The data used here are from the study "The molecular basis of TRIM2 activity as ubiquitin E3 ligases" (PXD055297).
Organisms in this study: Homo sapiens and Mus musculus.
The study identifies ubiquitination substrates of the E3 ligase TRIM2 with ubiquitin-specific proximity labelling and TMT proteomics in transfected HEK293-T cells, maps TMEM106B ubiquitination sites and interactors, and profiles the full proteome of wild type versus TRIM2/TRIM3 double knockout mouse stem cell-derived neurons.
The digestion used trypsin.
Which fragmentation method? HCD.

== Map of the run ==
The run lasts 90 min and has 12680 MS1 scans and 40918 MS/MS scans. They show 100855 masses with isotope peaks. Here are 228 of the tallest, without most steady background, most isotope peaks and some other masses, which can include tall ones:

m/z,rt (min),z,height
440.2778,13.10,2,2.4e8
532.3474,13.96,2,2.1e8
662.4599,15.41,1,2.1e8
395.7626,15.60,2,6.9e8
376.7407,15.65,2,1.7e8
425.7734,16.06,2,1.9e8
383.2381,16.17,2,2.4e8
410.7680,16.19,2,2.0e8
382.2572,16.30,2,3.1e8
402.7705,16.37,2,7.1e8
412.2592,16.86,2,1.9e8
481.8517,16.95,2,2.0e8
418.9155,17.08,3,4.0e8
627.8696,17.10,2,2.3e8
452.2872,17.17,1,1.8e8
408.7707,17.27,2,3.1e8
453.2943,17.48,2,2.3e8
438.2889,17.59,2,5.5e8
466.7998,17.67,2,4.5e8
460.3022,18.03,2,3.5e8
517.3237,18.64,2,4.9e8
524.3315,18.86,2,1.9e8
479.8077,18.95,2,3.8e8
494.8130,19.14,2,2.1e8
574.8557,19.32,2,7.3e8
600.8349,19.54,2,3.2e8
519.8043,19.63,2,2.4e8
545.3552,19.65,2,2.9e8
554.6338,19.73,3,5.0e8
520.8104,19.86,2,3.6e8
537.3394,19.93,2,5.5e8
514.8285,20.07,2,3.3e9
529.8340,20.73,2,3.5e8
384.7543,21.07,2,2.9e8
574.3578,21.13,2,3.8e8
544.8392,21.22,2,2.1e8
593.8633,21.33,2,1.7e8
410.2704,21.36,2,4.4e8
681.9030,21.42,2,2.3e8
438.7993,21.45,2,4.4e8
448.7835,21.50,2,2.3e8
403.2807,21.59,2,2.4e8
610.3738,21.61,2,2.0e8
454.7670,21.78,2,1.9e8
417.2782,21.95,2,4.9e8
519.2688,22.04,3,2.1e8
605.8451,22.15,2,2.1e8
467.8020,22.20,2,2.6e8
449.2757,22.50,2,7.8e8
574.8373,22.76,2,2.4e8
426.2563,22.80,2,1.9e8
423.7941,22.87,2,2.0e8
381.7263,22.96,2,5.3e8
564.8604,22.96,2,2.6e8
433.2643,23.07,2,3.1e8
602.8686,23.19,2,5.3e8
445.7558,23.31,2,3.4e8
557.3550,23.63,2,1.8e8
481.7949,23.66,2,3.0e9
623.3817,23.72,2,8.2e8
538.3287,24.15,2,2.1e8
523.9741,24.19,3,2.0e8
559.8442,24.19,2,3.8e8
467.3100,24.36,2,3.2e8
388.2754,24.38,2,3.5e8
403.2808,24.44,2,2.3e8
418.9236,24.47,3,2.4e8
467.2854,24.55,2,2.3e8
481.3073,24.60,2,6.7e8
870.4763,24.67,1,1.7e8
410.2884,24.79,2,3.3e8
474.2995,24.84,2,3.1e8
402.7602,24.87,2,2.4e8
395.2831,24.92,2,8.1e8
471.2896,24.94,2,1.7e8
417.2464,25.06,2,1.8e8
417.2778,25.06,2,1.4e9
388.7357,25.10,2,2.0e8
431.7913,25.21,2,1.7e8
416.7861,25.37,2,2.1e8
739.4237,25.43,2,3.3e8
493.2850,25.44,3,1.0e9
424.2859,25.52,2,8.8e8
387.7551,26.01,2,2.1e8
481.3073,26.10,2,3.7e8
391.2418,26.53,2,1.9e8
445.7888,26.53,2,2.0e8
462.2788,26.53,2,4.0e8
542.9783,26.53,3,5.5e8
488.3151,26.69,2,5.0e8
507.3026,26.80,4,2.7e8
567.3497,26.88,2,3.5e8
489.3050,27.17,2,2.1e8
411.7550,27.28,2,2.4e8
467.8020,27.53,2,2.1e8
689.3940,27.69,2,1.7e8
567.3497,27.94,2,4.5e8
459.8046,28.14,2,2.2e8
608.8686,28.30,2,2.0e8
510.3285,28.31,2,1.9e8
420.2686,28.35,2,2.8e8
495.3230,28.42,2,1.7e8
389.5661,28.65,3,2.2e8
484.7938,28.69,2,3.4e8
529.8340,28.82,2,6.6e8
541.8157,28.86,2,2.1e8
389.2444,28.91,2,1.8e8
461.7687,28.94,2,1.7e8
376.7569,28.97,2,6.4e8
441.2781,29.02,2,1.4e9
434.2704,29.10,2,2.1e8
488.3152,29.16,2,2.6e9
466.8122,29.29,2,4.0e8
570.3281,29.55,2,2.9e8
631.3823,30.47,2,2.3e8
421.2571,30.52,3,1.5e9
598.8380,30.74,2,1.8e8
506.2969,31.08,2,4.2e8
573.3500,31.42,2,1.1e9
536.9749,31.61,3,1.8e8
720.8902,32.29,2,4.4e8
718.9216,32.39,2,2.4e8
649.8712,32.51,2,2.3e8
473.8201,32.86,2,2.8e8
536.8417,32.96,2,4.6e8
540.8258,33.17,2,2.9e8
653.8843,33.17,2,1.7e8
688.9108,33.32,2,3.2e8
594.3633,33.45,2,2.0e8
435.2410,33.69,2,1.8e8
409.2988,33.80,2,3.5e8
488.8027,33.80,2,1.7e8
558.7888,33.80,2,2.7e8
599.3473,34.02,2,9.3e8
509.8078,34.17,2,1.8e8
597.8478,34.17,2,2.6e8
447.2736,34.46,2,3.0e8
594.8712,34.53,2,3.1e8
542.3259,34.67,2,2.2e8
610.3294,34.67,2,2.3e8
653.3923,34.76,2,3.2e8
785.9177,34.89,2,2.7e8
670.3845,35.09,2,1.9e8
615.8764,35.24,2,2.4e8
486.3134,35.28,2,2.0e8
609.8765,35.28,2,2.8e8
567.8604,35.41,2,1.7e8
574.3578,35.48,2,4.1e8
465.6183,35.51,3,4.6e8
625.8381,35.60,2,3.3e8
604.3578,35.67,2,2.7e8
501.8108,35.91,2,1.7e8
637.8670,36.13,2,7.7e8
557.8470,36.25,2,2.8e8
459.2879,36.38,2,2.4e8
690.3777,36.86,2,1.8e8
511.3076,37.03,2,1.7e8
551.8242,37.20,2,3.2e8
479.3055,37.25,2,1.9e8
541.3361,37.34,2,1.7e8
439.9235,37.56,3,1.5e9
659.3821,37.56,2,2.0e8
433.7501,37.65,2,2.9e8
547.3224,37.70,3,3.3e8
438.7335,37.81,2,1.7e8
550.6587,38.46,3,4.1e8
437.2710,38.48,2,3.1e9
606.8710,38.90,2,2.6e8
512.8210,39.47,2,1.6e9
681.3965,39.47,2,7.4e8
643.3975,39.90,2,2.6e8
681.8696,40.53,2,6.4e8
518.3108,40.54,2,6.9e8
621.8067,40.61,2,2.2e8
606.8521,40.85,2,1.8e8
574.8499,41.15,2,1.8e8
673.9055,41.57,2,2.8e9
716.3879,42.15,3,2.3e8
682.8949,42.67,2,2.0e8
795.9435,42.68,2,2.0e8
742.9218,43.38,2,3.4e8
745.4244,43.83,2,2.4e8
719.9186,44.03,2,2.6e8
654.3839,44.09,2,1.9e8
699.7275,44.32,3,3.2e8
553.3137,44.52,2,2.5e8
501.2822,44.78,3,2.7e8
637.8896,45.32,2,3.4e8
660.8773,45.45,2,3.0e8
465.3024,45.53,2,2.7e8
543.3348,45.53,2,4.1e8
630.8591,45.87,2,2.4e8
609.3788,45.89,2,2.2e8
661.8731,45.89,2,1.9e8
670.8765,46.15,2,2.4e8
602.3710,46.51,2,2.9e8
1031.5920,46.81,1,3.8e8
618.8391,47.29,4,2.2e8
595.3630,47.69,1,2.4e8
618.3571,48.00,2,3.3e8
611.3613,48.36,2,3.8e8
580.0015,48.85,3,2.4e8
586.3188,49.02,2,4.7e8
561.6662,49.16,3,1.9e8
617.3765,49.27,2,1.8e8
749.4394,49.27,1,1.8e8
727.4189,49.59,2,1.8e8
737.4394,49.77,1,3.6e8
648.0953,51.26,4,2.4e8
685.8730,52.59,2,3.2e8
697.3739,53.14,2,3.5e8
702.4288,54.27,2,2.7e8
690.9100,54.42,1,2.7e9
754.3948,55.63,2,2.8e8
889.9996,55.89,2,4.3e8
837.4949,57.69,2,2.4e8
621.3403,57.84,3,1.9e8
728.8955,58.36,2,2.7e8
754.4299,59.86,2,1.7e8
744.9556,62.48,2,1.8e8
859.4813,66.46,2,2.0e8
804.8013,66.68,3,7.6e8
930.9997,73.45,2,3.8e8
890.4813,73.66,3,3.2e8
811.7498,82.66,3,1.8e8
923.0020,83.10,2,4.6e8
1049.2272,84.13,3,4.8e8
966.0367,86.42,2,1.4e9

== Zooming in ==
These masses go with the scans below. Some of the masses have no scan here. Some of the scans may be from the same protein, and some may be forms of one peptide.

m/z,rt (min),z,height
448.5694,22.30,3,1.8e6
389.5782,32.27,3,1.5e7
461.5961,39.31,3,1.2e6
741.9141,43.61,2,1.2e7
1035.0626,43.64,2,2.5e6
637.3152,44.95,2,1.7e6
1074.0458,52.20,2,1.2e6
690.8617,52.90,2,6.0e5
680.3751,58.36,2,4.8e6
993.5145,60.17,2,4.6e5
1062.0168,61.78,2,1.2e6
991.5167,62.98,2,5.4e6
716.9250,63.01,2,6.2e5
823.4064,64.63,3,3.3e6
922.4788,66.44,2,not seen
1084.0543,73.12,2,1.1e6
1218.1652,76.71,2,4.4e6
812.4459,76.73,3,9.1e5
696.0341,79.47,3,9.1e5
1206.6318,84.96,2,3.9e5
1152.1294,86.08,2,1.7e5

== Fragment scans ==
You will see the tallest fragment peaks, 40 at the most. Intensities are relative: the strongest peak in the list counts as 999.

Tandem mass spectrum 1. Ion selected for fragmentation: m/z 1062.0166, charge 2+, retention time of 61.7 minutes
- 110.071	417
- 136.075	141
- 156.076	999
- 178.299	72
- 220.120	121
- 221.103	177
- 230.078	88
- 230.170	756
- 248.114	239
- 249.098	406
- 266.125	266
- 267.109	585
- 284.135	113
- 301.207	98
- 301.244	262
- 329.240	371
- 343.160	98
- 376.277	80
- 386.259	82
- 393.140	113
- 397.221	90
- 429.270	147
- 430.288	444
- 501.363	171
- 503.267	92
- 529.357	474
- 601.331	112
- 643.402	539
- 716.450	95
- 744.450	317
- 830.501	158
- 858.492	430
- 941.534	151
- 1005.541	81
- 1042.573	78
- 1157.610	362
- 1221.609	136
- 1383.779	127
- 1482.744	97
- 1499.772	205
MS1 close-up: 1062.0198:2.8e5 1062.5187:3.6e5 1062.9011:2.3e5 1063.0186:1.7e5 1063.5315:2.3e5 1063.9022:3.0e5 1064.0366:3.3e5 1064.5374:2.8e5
Identified fragments: 110.071 (immonium H), 136.075 (immonium Y), 156.076 (y1), 230.078 (int(ND)), 230.170 (intact tag), 266.125 (y2-H2O), 267.109 (y2-NH3), 284.135 (y2), 301.244 (a1), 329.240 (b1), 343.160 (int(DLN)), 393.140 (int(NDY)), 397.221 (y3), 430.288 (b2), 501.363 (a3), 529.357 (b3), 643.402 (b4), 716.450 (a5), 744.450 (b5), 830.501 (a6), 858.492 (b6), 941.534 (b7-CH4SO), 1005.541 (b7), 1042.573 (b8-CH4SO), 1157.610 (b9-CH4SO), 1221.609 (b9)
Proposed peptide: [+229.1629]-VTVNTNM[+15.9949]TDLNDYLQH
Estimated probability: 0.99

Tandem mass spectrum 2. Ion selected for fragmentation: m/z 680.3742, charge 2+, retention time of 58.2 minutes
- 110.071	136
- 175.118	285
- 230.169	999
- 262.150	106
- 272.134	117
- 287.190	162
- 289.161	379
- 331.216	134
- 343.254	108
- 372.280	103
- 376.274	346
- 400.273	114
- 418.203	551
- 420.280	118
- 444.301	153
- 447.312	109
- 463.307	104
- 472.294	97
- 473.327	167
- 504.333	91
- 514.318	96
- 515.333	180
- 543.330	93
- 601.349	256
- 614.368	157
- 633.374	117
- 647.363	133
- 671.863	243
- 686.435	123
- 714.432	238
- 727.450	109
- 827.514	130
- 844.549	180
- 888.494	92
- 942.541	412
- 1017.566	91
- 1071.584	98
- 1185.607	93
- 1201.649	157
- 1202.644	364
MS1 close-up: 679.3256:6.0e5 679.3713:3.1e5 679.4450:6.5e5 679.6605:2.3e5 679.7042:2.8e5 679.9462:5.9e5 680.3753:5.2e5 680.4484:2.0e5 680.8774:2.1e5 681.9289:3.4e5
Identified fragments: 175.118 (y1), 230.169 (intact tag), 272.134 (y2-NH3), 287.190 (b1), 289.161 (y2), 372.280 (a2), 400.273 (b2), 418.203 (y3), 514.318 (b3), 601.349 (b4), 671.863 (parent-NH3(2+)), 686.435 (a5), 714.432 (b5), 827.514 (b6), 942.541 (b7), 1071.584 (b8)
Proposed peptide: [+229.1629]-GLNSLLDENR
Estimated probability: 0.99

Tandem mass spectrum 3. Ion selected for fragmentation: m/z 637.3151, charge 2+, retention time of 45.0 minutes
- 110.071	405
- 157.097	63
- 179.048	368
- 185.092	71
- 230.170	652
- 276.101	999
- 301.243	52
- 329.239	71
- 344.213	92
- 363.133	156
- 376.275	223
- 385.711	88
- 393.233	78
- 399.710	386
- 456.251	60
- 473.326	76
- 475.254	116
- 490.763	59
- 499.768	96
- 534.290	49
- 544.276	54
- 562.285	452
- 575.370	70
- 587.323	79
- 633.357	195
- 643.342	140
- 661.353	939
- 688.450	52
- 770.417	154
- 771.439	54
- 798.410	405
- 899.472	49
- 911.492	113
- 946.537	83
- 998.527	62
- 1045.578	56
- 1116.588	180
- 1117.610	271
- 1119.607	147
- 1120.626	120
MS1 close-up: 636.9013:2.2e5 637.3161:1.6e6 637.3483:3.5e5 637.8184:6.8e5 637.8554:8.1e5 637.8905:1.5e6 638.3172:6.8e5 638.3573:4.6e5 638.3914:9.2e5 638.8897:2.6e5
Identified fragments: 110.071 (immonium H), 157.097 (int(SP-CO)), 179.048 (y1), 185.092 (int(SP)), 230.170 (intact tag), 276.101 (y2), 344.213 (b1), 363.133 (y3), 399.710 (b5(2+)), 456.251 (b6(2+)), 475.254 (b2), 490.763 (b7-H2O(2+)), 499.768 (b7(2+)), 534.290 (a3), 544.276 (b3-H2O), 562.285 (b3), 633.357 (a4), 643.342 (b4-H2O), 661.353 (b4), 770.417 (a5), 798.410 (b5), 911.492 (b6), 998.527 (b7)
Proposed peptide: [+229.1629]-NMSVHLSPC[+57.0215]
Estimated probability: 0.99

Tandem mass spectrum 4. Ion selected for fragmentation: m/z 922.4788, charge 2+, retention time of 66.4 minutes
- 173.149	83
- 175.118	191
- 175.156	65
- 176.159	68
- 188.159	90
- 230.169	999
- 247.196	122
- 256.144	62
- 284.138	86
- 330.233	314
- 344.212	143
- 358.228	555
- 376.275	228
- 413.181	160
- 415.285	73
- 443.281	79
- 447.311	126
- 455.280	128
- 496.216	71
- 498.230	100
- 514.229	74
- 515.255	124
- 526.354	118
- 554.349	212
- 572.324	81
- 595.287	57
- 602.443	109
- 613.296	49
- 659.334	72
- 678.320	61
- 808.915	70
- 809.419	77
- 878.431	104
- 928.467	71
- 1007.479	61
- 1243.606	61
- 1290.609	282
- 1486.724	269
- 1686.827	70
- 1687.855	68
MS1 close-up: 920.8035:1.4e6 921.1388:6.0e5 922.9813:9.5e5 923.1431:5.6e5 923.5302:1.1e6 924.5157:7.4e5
Identified fragments: 175.118 (y1), 230.169 (intact tag), 256.144 (int(PW-CO)), 284.138 (int(PW)), 330.233 (a1), 358.228 (b1), 413.181 (int(PWE)), 455.280 (b2), 498.230 (y5-NH3), 514.229 (int(PWET)), 515.255 (y5), 526.354 (a3), 554.349 (b3), 613.296 (int(PWETV)), 678.320 (y6), 878.431 (y8), 1007.479 (y9), 1290.609 (y11), 1486.724 (y13)
Proposed peptide: [+229.1629]-QPVPWETVYPGADR
Estimated probability: 0.99
Apparently also in the isolation window: [+229.1629]-NVEQNNLSDLIK[+229.1629] [z=2] - 376.275 (y1), 443.281 (b2), 572.324 (b3), 602.443 (y3), 928.467 (b6), 1243.606 (b9)

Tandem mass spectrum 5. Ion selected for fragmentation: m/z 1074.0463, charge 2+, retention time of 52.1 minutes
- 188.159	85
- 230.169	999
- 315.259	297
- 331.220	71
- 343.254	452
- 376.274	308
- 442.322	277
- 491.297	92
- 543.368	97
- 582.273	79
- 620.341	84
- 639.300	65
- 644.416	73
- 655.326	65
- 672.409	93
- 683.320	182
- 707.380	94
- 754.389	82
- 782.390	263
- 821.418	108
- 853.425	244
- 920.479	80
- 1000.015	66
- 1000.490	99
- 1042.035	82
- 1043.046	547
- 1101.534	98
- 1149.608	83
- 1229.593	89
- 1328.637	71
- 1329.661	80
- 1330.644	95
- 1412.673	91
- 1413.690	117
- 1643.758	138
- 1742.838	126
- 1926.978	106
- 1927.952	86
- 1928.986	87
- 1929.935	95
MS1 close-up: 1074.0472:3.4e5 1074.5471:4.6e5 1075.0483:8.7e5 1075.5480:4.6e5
Identified fragments: 230.169 (intact tag), 315.259 (a1), 343.254 (b1), 442.322 (b2), 543.368 (b3), 620.341 (y6), 644.416 (a4), 672.409 (b4), 707.380 (y7), 1328.637 (y13)
Proposed peptide: [+229.1629]-LVTEM[+15.9949]GTYATQSALSSSR
Estimated probability: 0.90

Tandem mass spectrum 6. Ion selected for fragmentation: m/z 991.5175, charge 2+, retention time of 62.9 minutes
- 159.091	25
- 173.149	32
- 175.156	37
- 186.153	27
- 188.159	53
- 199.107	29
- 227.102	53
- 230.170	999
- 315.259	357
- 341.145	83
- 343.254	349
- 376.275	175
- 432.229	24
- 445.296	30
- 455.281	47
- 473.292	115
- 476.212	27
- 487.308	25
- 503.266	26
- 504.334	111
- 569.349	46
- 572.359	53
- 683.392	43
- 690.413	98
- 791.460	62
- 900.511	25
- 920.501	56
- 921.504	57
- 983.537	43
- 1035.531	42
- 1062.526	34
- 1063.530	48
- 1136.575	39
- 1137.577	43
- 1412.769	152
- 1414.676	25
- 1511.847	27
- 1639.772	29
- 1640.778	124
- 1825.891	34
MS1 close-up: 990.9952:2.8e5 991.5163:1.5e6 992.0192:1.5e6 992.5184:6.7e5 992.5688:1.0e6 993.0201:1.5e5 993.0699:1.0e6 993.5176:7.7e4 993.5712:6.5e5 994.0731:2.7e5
Identified fragments: 159.091 (immonium W), 199.107 (int(PE-CO)), 227.102 (int(PE)), 230.170 (intact tag), 315.259 (a1), 341.145 (int(PEN)), 343.254 (b1), 376.275 (y1), 487.308 (y2-NH3), 504.334 (y2), 569.349 (b3), 683.392 (b4), 690.413 (y3), 791.460 (y4), 920.501 (y5), 921.504 (y5+i), 1035.531 (y6), 1062.526 (b7), 1136.575 (y7), 1137.577 (y7+i), 1639.772 (y11)
Proposed peptide: [+229.1629]-LPENYTDETWQK[+229.1629]
Estimated probability: 0.99

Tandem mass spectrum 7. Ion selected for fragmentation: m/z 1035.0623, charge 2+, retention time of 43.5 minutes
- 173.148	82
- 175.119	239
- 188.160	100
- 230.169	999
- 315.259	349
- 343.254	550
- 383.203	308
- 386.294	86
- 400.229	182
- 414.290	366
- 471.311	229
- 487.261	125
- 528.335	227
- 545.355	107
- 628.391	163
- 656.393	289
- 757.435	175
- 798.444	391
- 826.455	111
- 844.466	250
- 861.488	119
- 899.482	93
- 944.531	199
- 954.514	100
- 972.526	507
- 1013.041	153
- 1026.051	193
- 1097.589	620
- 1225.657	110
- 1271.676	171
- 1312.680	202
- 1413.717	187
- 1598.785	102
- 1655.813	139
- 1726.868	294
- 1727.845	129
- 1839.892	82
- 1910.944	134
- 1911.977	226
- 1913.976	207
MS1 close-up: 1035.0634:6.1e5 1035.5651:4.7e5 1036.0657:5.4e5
Identified fragments: 175.119 (y1), 230.169 (intact tag), 315.259 (a1), 343.254 (b1), 383.203 (y3-NH3), 386.294 (a2), 400.229 (y3), 414.290 (b2), 471.311 (b3), 487.261 (y4), 528.335 (b4), 656.393 (b5), 757.435 (b6), 798.444 (y7), 826.455 (b7-H2O), 844.466 (b7), 899.482 (y8), 944.531 (a8), 954.514 (b8-H2O), 972.526 (b8), 1026.051 (parent-H2O(2+)), 1097.589 (y10), 1225.657 (y11), 1271.676 (b11), 1312.680 (y12), 1413.717 (y13), 1655.813 (y16), 1726.868 (y17)
Proposed peptide: [+229.1629]-LAGGQTSQPTTPLTSPQR
Estimated probability: 0.99

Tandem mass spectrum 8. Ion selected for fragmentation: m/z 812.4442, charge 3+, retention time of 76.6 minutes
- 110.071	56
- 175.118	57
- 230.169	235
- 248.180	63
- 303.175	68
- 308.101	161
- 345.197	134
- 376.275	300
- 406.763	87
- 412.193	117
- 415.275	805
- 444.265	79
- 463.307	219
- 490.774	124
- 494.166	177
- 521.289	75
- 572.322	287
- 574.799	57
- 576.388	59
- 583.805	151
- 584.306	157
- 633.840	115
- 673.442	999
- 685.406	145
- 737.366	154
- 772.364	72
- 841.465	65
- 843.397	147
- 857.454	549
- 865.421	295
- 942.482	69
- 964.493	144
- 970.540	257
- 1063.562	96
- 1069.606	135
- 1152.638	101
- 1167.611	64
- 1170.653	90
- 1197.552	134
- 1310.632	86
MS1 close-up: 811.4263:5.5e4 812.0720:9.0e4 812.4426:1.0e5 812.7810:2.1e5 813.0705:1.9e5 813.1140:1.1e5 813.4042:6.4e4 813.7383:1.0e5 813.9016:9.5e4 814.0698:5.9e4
Identified fragments: 230.169 (intact tag), 308.101 (int(C[+47.9847]R)), 345.197 (b1), 376.275 (y1), 406.763 (y5-NH3(2+)), 415.275 (y5(2+)), 444.265 (b2), 463.307 (y2), 490.774 (y6(2+)), 494.166 (int(GEC[+47.9847]R)), 572.322 (b3), 574.799 (y8-H2O(2+)), 576.388 (y3), 583.805 (y8(2+)), 584.306 (y8(2+)+i), 673.442 (y4), 685.406 (b4), 857.454 (b6), 970.540 (b7), 1069.606 (b8), 1152.638 (b9-H2O), 1170.653 (b9)
Proposed peptide: [+229.1629]-DVQIGDIVTVGEC[+47.9847]RPLSK[+229.1629]
Estimated probability: 0.85
Other contenders: something unlisted [0.15]

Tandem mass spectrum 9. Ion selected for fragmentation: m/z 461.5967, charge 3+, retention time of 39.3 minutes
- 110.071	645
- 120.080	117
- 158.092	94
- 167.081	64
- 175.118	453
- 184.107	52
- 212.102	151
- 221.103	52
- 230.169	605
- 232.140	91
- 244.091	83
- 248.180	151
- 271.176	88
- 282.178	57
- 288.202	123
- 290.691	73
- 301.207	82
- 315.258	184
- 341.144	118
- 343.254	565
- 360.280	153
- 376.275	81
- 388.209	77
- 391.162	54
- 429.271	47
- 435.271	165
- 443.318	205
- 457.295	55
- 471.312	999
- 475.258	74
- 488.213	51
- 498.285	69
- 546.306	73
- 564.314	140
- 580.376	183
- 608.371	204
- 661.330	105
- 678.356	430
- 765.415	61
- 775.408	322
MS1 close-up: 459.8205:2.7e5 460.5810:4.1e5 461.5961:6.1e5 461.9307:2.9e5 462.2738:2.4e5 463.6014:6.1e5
Identified fragments: 110.071 (immonium H), 120.080 (immonium F), 158.092 (y1-NH3), 175.118 (y1), 184.107 (int(PN-CO)), 212.102 (int(PN)), 230.169 (intact tag), 244.091 (int(NE)), 271.176 (y2-NH3), 288.202 (y2), 315.258 (a1), 341.144 (int(PNE)), 343.254 (b1), 388.209 (y6(2+)), 391.162 (int(NEF)), 435.271 (y3), 443.318 (a2), 471.312 (b2), 488.213 (int(PNEF)), 546.306 (y4-H2O), 564.314 (y4), 580.376 (a3), 608.371 (b3), 661.330 (y5-NH3), 678.356 (y5), 775.408 (y6)
Proposed peptide: [+229.1629]-LQHPNEFIR
Estimated probability: 0.99

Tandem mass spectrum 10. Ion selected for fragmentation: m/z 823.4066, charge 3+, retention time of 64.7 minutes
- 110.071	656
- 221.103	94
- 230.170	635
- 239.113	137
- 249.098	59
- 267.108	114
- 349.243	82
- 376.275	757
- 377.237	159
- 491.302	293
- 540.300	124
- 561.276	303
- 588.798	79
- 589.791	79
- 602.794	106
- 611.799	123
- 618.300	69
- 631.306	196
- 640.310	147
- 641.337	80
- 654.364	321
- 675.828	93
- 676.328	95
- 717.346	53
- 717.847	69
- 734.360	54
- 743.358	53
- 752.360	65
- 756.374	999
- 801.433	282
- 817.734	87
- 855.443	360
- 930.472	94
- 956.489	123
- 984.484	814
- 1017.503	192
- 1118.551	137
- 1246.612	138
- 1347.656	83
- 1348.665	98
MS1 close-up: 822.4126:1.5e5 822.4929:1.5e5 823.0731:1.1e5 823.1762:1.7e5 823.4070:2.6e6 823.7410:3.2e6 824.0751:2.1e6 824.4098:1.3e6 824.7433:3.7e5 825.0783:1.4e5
Identified fragments: 110.071 (immonium H), 221.103 (int(HT-H2O)), 230.170 (intact tag), 239.113 (int(HT)), 249.098 (int(EH-H2O)), 267.108 (int(EH)), 349.243 (a1), 376.275 (y1), 377.237 (b1), 491.302 (y2), 540.300 (b2), 561.276 (b7(2+)), 602.794 (b8-H2O(2+)), 611.799 (b8(2+)), 631.306 (b9-H2O(2+)), 640.310 (b9(2+)), 654.364 (y3), 675.828 (b10(2+)), 676.328 (b10(2+)+i), 717.346 (b11-H2O(2+)), 717.847 (b11-H2O(2+)+i), 756.374 (b4), 801.433 (y4), 817.734 (parent-NH3(3+)), 855.443 (b5), 930.472 (y5), 956.489 (a6), 984.484 (b6), 1017.503 (y6), 1118.551 (y7), 1246.612 (y9), 1347.656 (y10), 1348.665 (y10+i)
Proposed peptide: [+229.1629]-FYTDVEHTGATSEFYDK[+229.1629]
Estimated probability: 0.99

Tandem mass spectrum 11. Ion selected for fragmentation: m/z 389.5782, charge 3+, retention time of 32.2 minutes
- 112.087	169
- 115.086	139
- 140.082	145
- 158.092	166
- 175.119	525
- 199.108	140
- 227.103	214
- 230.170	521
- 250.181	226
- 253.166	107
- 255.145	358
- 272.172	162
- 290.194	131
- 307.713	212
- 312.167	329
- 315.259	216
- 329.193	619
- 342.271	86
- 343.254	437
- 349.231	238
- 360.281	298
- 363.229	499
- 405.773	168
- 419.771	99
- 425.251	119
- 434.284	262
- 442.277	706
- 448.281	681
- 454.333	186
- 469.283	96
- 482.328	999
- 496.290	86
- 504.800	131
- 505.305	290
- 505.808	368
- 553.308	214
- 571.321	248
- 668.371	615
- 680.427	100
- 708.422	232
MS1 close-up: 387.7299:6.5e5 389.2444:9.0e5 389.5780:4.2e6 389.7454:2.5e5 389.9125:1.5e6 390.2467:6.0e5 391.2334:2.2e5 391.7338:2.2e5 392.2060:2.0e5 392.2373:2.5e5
Identified fragments: 112.087 (immonium R-NH3), 158.092 (y1-NH3), 175.119 (y1), 199.108 (int(PE-CO)), 227.103 (int(PE)), 230.170 (intact tag), 250.181 (b2(2+)), 255.145 (y2-NH3), 272.172 (y2), 290.194 (b3-NH3(2+)), 312.167 (y3-NH3), 315.259 (a1), 329.193 (y3), 343.254 (b1), 363.229 (b4(2+)), 419.771 (b5(2+)), 425.251 (y4-NH3), 442.277 (y4), 448.281 (b6(2+)), 482.328 (b2-NH3), 496.290 (int(RPEL)), 553.308 (y5-H2O), 571.321 (y5), 668.371 (y6), 708.422 (b4-NH3)
Proposed peptide: [+229.1629]-LRPELGPR
Estimated probability: 0.99

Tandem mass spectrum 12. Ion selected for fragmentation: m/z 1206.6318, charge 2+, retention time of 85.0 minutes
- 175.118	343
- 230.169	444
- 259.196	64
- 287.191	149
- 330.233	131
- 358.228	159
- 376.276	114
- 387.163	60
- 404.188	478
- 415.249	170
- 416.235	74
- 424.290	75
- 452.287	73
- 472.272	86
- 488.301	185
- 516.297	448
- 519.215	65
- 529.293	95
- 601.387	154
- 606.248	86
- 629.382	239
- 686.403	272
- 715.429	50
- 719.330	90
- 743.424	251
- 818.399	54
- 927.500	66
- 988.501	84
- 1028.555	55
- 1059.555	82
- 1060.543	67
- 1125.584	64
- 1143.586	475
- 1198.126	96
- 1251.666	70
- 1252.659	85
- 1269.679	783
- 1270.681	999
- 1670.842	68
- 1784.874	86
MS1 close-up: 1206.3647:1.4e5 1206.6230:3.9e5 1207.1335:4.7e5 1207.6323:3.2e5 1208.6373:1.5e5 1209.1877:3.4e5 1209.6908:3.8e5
Identified fragments: 175.118 (y1), 230.169 (intact tag), 259.196 (a1), 287.191 (b1), 330.233 (a2), 358.228 (b2), 387.163 (y3-NH3), 404.188 (y3), 415.249 (b3), 452.287 (int(PLAGL)), 488.301 (a4), 516.297 (b4), 519.215 (y4), 601.387 (a5), 606.248 (y5), 629.382 (b5), 686.403 (b6), 715.429 (a7), 719.330 (y6), 743.424 (b7), 818.399 (y7), 927.500 (b9), 988.501 (y9), 1028.555 (b10), 1143.586 (b11), 1198.126 (parent-NH3(2+)), 1251.666 (y12-H2O), 1252.659 (y12-NH3), 1269.679 (y12), 1270.681 (y12+i)
Proposed peptide: [+229.1629]-GAGTLGGPSTDPLAGLVLSDNDR
Estimated probability: 0.99

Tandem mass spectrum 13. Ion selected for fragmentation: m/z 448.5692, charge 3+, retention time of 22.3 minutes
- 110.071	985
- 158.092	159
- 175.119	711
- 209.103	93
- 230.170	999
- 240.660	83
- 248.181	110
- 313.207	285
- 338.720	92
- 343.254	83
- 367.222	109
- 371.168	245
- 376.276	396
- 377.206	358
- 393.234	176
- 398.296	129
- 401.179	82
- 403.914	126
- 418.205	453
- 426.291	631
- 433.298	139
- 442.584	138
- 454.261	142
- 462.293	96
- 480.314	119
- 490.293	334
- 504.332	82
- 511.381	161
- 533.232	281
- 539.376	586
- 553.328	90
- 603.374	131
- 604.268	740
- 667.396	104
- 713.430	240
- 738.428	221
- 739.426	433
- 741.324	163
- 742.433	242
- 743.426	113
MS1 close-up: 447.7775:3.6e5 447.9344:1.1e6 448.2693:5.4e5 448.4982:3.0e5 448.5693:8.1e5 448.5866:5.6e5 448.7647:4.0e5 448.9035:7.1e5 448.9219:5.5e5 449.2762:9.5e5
Identified fragments: 110.071 (immonium H), 158.092 (y1-NH3), 175.119 (y1), 209.103 (int(HA)), 230.170 (intact tag), 371.168 (y6(2+)), 377.206 (b1), 401.179 (y3-NH3), 418.205 (y3), 426.291 (b2-CH4SO), 462.293 (a2), 490.293 (b2), 533.232 (y4), 539.376 (b3-CH4SO), 603.374 (b3), 604.268 (y5), 741.324 (y6)
Proposed peptide: [+229.1629]-M[+15.9949]LIHADQDR
Estimated probability: 0.99

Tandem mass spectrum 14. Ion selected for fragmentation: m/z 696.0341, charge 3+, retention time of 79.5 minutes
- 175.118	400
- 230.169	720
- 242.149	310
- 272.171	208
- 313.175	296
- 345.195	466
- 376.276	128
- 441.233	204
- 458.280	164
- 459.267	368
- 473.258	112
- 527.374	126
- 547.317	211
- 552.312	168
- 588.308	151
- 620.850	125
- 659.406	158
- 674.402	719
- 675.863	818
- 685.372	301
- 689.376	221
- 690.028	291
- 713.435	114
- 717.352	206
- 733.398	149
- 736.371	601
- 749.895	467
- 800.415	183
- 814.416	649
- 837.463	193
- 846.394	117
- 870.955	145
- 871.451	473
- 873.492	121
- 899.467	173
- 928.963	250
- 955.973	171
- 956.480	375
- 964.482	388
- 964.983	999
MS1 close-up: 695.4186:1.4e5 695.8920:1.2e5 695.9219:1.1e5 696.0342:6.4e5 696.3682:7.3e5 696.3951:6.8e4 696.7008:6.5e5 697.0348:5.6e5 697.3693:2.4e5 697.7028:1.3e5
Identified fragments: 175.118 (y1), 230.169 (intact tag), 345.195 (b1), 458.280 (b2), 459.267 (y4), 547.317 (b5(2+)), 588.308 (y5), 620.850 (b6(2+)), 675.863 (y9(2+)), 685.372 (b7(2+)), 690.028 (parent-H2O(3+)), 717.352 (y6), 736.371 (b4), 749.895 (b8(2+)), 814.416 (b9(2+)), 846.394 (y7), 870.955 (b10(2+)), 871.451 (y12(2+)), 899.467 (b11(2+)), 956.480 (b12(2+))
Proposed peptide: [+229.1629]-DLYDK[+229.1629]FEEELGNR
Estimated probability: 0.99

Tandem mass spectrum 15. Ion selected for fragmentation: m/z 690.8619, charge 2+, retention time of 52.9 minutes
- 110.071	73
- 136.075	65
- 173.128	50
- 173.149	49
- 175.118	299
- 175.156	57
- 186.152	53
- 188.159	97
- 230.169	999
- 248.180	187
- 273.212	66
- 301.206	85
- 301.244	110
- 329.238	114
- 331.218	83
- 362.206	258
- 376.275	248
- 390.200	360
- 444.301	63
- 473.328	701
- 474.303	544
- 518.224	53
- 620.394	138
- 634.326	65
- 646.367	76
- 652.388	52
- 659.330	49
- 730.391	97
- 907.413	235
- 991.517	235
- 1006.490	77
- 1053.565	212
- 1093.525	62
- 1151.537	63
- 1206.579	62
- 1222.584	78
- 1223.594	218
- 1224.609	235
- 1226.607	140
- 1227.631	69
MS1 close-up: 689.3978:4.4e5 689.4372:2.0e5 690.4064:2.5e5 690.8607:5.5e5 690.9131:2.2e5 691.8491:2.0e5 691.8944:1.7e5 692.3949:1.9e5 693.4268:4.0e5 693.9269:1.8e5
Identified fragments: 175.118 (y1), 230.169 (intact tag), 362.206 (a1), 390.200 (b1), 474.303 (y4), 518.224 (int(PFTGN[+0.9840])), 634.326 (b3), 907.413 (b6), 991.517 (y9), 1006.490 (b7), 1093.525 (b8), 1206.579 (b9)
Proposed peptide: [+229.1629]-C[+57.0215]PFTGN[+0.9840]VSIR
Estimated probability: 0.99

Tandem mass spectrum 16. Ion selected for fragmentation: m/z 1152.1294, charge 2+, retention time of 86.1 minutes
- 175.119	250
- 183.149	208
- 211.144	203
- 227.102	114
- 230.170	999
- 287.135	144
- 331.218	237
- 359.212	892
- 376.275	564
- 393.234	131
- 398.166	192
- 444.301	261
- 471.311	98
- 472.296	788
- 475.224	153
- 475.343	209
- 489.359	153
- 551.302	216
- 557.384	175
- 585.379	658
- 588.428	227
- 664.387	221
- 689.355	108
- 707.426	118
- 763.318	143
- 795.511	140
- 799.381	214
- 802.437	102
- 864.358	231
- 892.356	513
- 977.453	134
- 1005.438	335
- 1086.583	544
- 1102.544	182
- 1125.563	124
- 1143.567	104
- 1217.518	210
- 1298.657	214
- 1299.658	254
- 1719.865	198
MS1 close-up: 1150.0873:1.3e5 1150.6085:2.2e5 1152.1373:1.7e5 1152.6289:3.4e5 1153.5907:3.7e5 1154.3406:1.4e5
Identified fragments: 230.170 (intact tag), 331.218 (a1), 359.212 (b1), 376.275 (y1), 444.301 (a2), 472.296 (b2), 475.343 (y2), 557.384 (a3), 585.379 (b3), 588.428 (y3), 795.511 (b5)
Proposed peptide: [+229.1629]-EILPLIEDSSNC[+57.0215]DIVK[+229.1629]
Estimated probability: 0.90

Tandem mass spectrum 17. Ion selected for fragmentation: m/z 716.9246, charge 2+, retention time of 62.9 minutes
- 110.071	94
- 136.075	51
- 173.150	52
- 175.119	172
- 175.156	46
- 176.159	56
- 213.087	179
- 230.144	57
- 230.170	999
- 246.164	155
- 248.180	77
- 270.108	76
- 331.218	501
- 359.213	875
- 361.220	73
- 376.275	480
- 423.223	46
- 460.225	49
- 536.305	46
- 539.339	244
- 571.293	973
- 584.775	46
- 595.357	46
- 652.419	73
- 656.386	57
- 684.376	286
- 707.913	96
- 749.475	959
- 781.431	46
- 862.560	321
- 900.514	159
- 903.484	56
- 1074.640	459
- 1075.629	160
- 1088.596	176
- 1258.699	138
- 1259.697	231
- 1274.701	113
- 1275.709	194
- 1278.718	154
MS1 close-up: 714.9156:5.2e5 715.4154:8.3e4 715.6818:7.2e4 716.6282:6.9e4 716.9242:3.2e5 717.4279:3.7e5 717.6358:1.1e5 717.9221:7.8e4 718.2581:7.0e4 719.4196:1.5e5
Identified fragments: 136.075 (immonium Y), 213.087 (int(PD)), 230.170 (intact tag), 331.218 (a1), 359.213 (b1), 376.275 (y1), 423.223 (int(PDIP)), 536.305 (int(PDIPL)), 539.339 (y2), 571.293 (b3), 652.419 (y3), 684.376 (b4), 749.475 (y4), 781.431 (b5), 862.560 (y5), 1074.640 (y7)
Proposed peptide: [+229.1629]-EPDIPLYK[+229.1629]
Estimated probability: 0.99

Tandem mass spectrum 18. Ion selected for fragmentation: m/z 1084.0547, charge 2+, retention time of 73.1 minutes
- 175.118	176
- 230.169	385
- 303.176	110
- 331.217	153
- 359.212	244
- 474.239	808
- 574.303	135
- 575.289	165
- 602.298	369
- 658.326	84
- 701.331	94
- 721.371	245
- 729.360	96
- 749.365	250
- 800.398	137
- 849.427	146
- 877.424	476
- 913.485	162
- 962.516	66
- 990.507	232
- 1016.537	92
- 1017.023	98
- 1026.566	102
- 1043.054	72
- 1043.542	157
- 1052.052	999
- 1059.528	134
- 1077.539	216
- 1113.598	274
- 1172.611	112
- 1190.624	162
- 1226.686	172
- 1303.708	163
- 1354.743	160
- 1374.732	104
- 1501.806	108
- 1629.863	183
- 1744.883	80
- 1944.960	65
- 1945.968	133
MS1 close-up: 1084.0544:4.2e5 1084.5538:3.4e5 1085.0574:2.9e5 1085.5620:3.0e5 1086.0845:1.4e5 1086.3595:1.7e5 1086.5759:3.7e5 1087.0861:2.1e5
Identified fragments: 175.118 (y1), 230.169 (intact tag), 303.176 (y2), 331.217 (a1), 359.212 (b1), 474.239 (b2), 574.303 (a3), 575.289 (y5), 602.298 (b3), 658.326 (y6-CH4SO), 721.371 (a4), 729.360 (y7-CH4SO), 749.365 (b4), 800.398 (y8-CH4SO), 849.427 (a5), 877.424 (b5), 913.485 (y9-CH4SO), 962.516 (a6), 990.507 (b6), 1026.566 (y10-CH4SO), 1052.052 (parent-CH4SO(2+)), 1059.528 (b7-H2O), 1077.539 (b7), 1113.598 (y11-CH4SO), 1172.611 (b8-H2O), 1190.624 (b8), 1226.686 (y12-CH4SO), 1303.708 (b9), 1354.743 (y13-CH4SO), 1374.732 (b10), 1501.806 (y14-CH4SO), 1629.863 (y15-CH4SO), 1744.883 (y16-CH4SO)
Proposed peptide: [+229.1629]-EDQFQLSLLAAM[+15.9949]GNTQR
Estimated probability: 0.99

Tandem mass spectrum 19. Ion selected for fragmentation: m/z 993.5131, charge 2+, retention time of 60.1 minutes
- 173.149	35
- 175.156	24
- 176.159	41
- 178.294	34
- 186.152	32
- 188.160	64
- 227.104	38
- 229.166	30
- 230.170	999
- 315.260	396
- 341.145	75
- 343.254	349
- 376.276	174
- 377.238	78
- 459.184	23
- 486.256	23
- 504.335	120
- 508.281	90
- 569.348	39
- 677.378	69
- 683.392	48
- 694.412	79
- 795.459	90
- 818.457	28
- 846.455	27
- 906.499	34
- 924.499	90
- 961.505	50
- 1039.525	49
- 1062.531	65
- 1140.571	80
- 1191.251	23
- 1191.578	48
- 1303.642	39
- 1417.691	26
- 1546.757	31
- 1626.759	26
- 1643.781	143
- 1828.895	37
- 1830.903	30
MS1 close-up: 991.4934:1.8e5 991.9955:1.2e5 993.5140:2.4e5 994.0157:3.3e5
Compared with scan 6, the neutral mass is about 3.99 Da heavier. Shared peaks include scan 6's b1, b3, b4, b7, y1 and y2. Moved by the same mass: that scan's y3 to 694.412, y4 to 795.459, y5 to 924.499, y6 to 1039.525, y7 to 1140.571.
Identified fragments: 227.104 (int(PE)), 230.170 (intact tag), 315.260 (a1), 341.145 (int(PEN)), 343.254 (b1), 376.276 (y1), 504.335 (y2), 569.348 (b3), 677.378 (y3-NH3), 683.392 (b4), 694.412 (y3), 795.459 (y4), 818.457 (a5), 846.455 (b5), 906.499 (y5-H2O), 924.499 (y5), 1039.525 (y6), 1062.531 (b7), 1140.571 (y7), 1191.578 (b8), 1303.642 (y8), 1417.691 (y9), 1626.759 (y11-NH3), 1643.781 (y11)
Proposed peptide: [+229.1629]-LPENYTDETW[+3.9949]QK[+229.1629]
Estimated probability: 0.90

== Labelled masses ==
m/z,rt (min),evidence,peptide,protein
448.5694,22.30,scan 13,[+229.1629]-M[+15.9949]LIHADQDR,Copb1
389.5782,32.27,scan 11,[+229.1629]-LRPELGPR,Ube4b
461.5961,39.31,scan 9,[+229.1629]-LQHPNEFIR,Copb1
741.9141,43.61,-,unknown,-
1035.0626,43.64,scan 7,[+229.1629]-LAGGQTSQPTTPLTSPQR,Ube4b
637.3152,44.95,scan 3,[+229.1629]-NMSVHLSPC[+57.0215],Rps11
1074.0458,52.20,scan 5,[+229.1629]-LVTEM[+15.9949]GTYATQSALSSSR,Copb1
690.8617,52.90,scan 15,[+229.1629]-C[+57.0215]PFTGN[+0.9840]VSIR,Rps11
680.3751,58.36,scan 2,[+229.1629]-GLNSLLDENR,Cul4b
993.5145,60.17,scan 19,[+229.1629]-LPENYTDETW[+3.9949]QK[+229.1629],Cul4b
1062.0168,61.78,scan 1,[+229.1629]-VTVNTNM[+15.9949]TDLNDYLQH,Copb1
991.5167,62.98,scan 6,[+229.1629]-LPENYTDETWQK[+229.1629],Cul4b
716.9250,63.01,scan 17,[+229.1629]-EPDIPLYK[+229.1629],Drosha
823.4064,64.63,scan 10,[+229.1629]-FYTDVEHTGATSEFYDK[+229.1629],Ube4b
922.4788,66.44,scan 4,[+229.1629]-QPVPWETVYPGADR,Mapk7
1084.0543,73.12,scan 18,[+229.1629]-EDQFQLSLLAAM[+15.9949]GNTQR,Copb1
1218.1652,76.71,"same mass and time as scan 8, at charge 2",[+229.1629]-DVQIGDIVTVGEC[+47.9847]RPLSK[+229.1629],Rps11
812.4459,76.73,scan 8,[+229.1629]-DVQIGDIVTVGEC[+47.9847]RPLSK[+229.1629],Rps11
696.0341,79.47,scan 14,[+229.1629]-DLYDK[+229.1629]FEEELGNR,Drosha
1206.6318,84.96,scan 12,[+229.1629]-GAGTLGGPSTDPLAGLVLSDNDR,Mapk7
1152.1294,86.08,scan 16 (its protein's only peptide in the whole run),[+229.1629]-EILPLIEDSSNC[+57.0215]DIVK[+229.1629],Zdhhc13 (rests on one peptide)

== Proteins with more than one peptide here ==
- Scans 1, 5, 9, 13 and 18: 5 peptides of Coatomer subunit beta (Copb1, Q9JIF7). These scans cover residues 109-117, 196-204, 514-531, 686-702 and 853-868 of its 953 residues.
- Scans 2, 6 and 19: 2 peptides of Cullin-4B (Cul4b, A2A432). These scans cover residues 265-276 and 517-526 of its 970 residues.
- Scans 3, 8 and 15: 3 peptides of Small ribosomal subunit protein uS17 (Rps11, P62281). These scans cover residues 60-69, 108-116 and 119-136 of its 158 residues.
- Scans 4 and 12: 2 peptides of Mitogen-activated protein kinase 7 (Mapk7, Q9WVS8). These scans cover residues 305-318 and 544-566 of its 806 residues.
- Scans 7, 10 and 11: 3 peptides of Ubiquitin conjugation factor E4 B (Ube4b, Q9ES00). These scans cover residues 17-34, 844-860 and 980-987 of its 1173 residues.
- Scans 14 and 17: 2 peptides of Ribonuclease 3 (Drosha, Q5HZJ0). These scans cover residues 442-454 and 1277-1284 of its 1373 residues.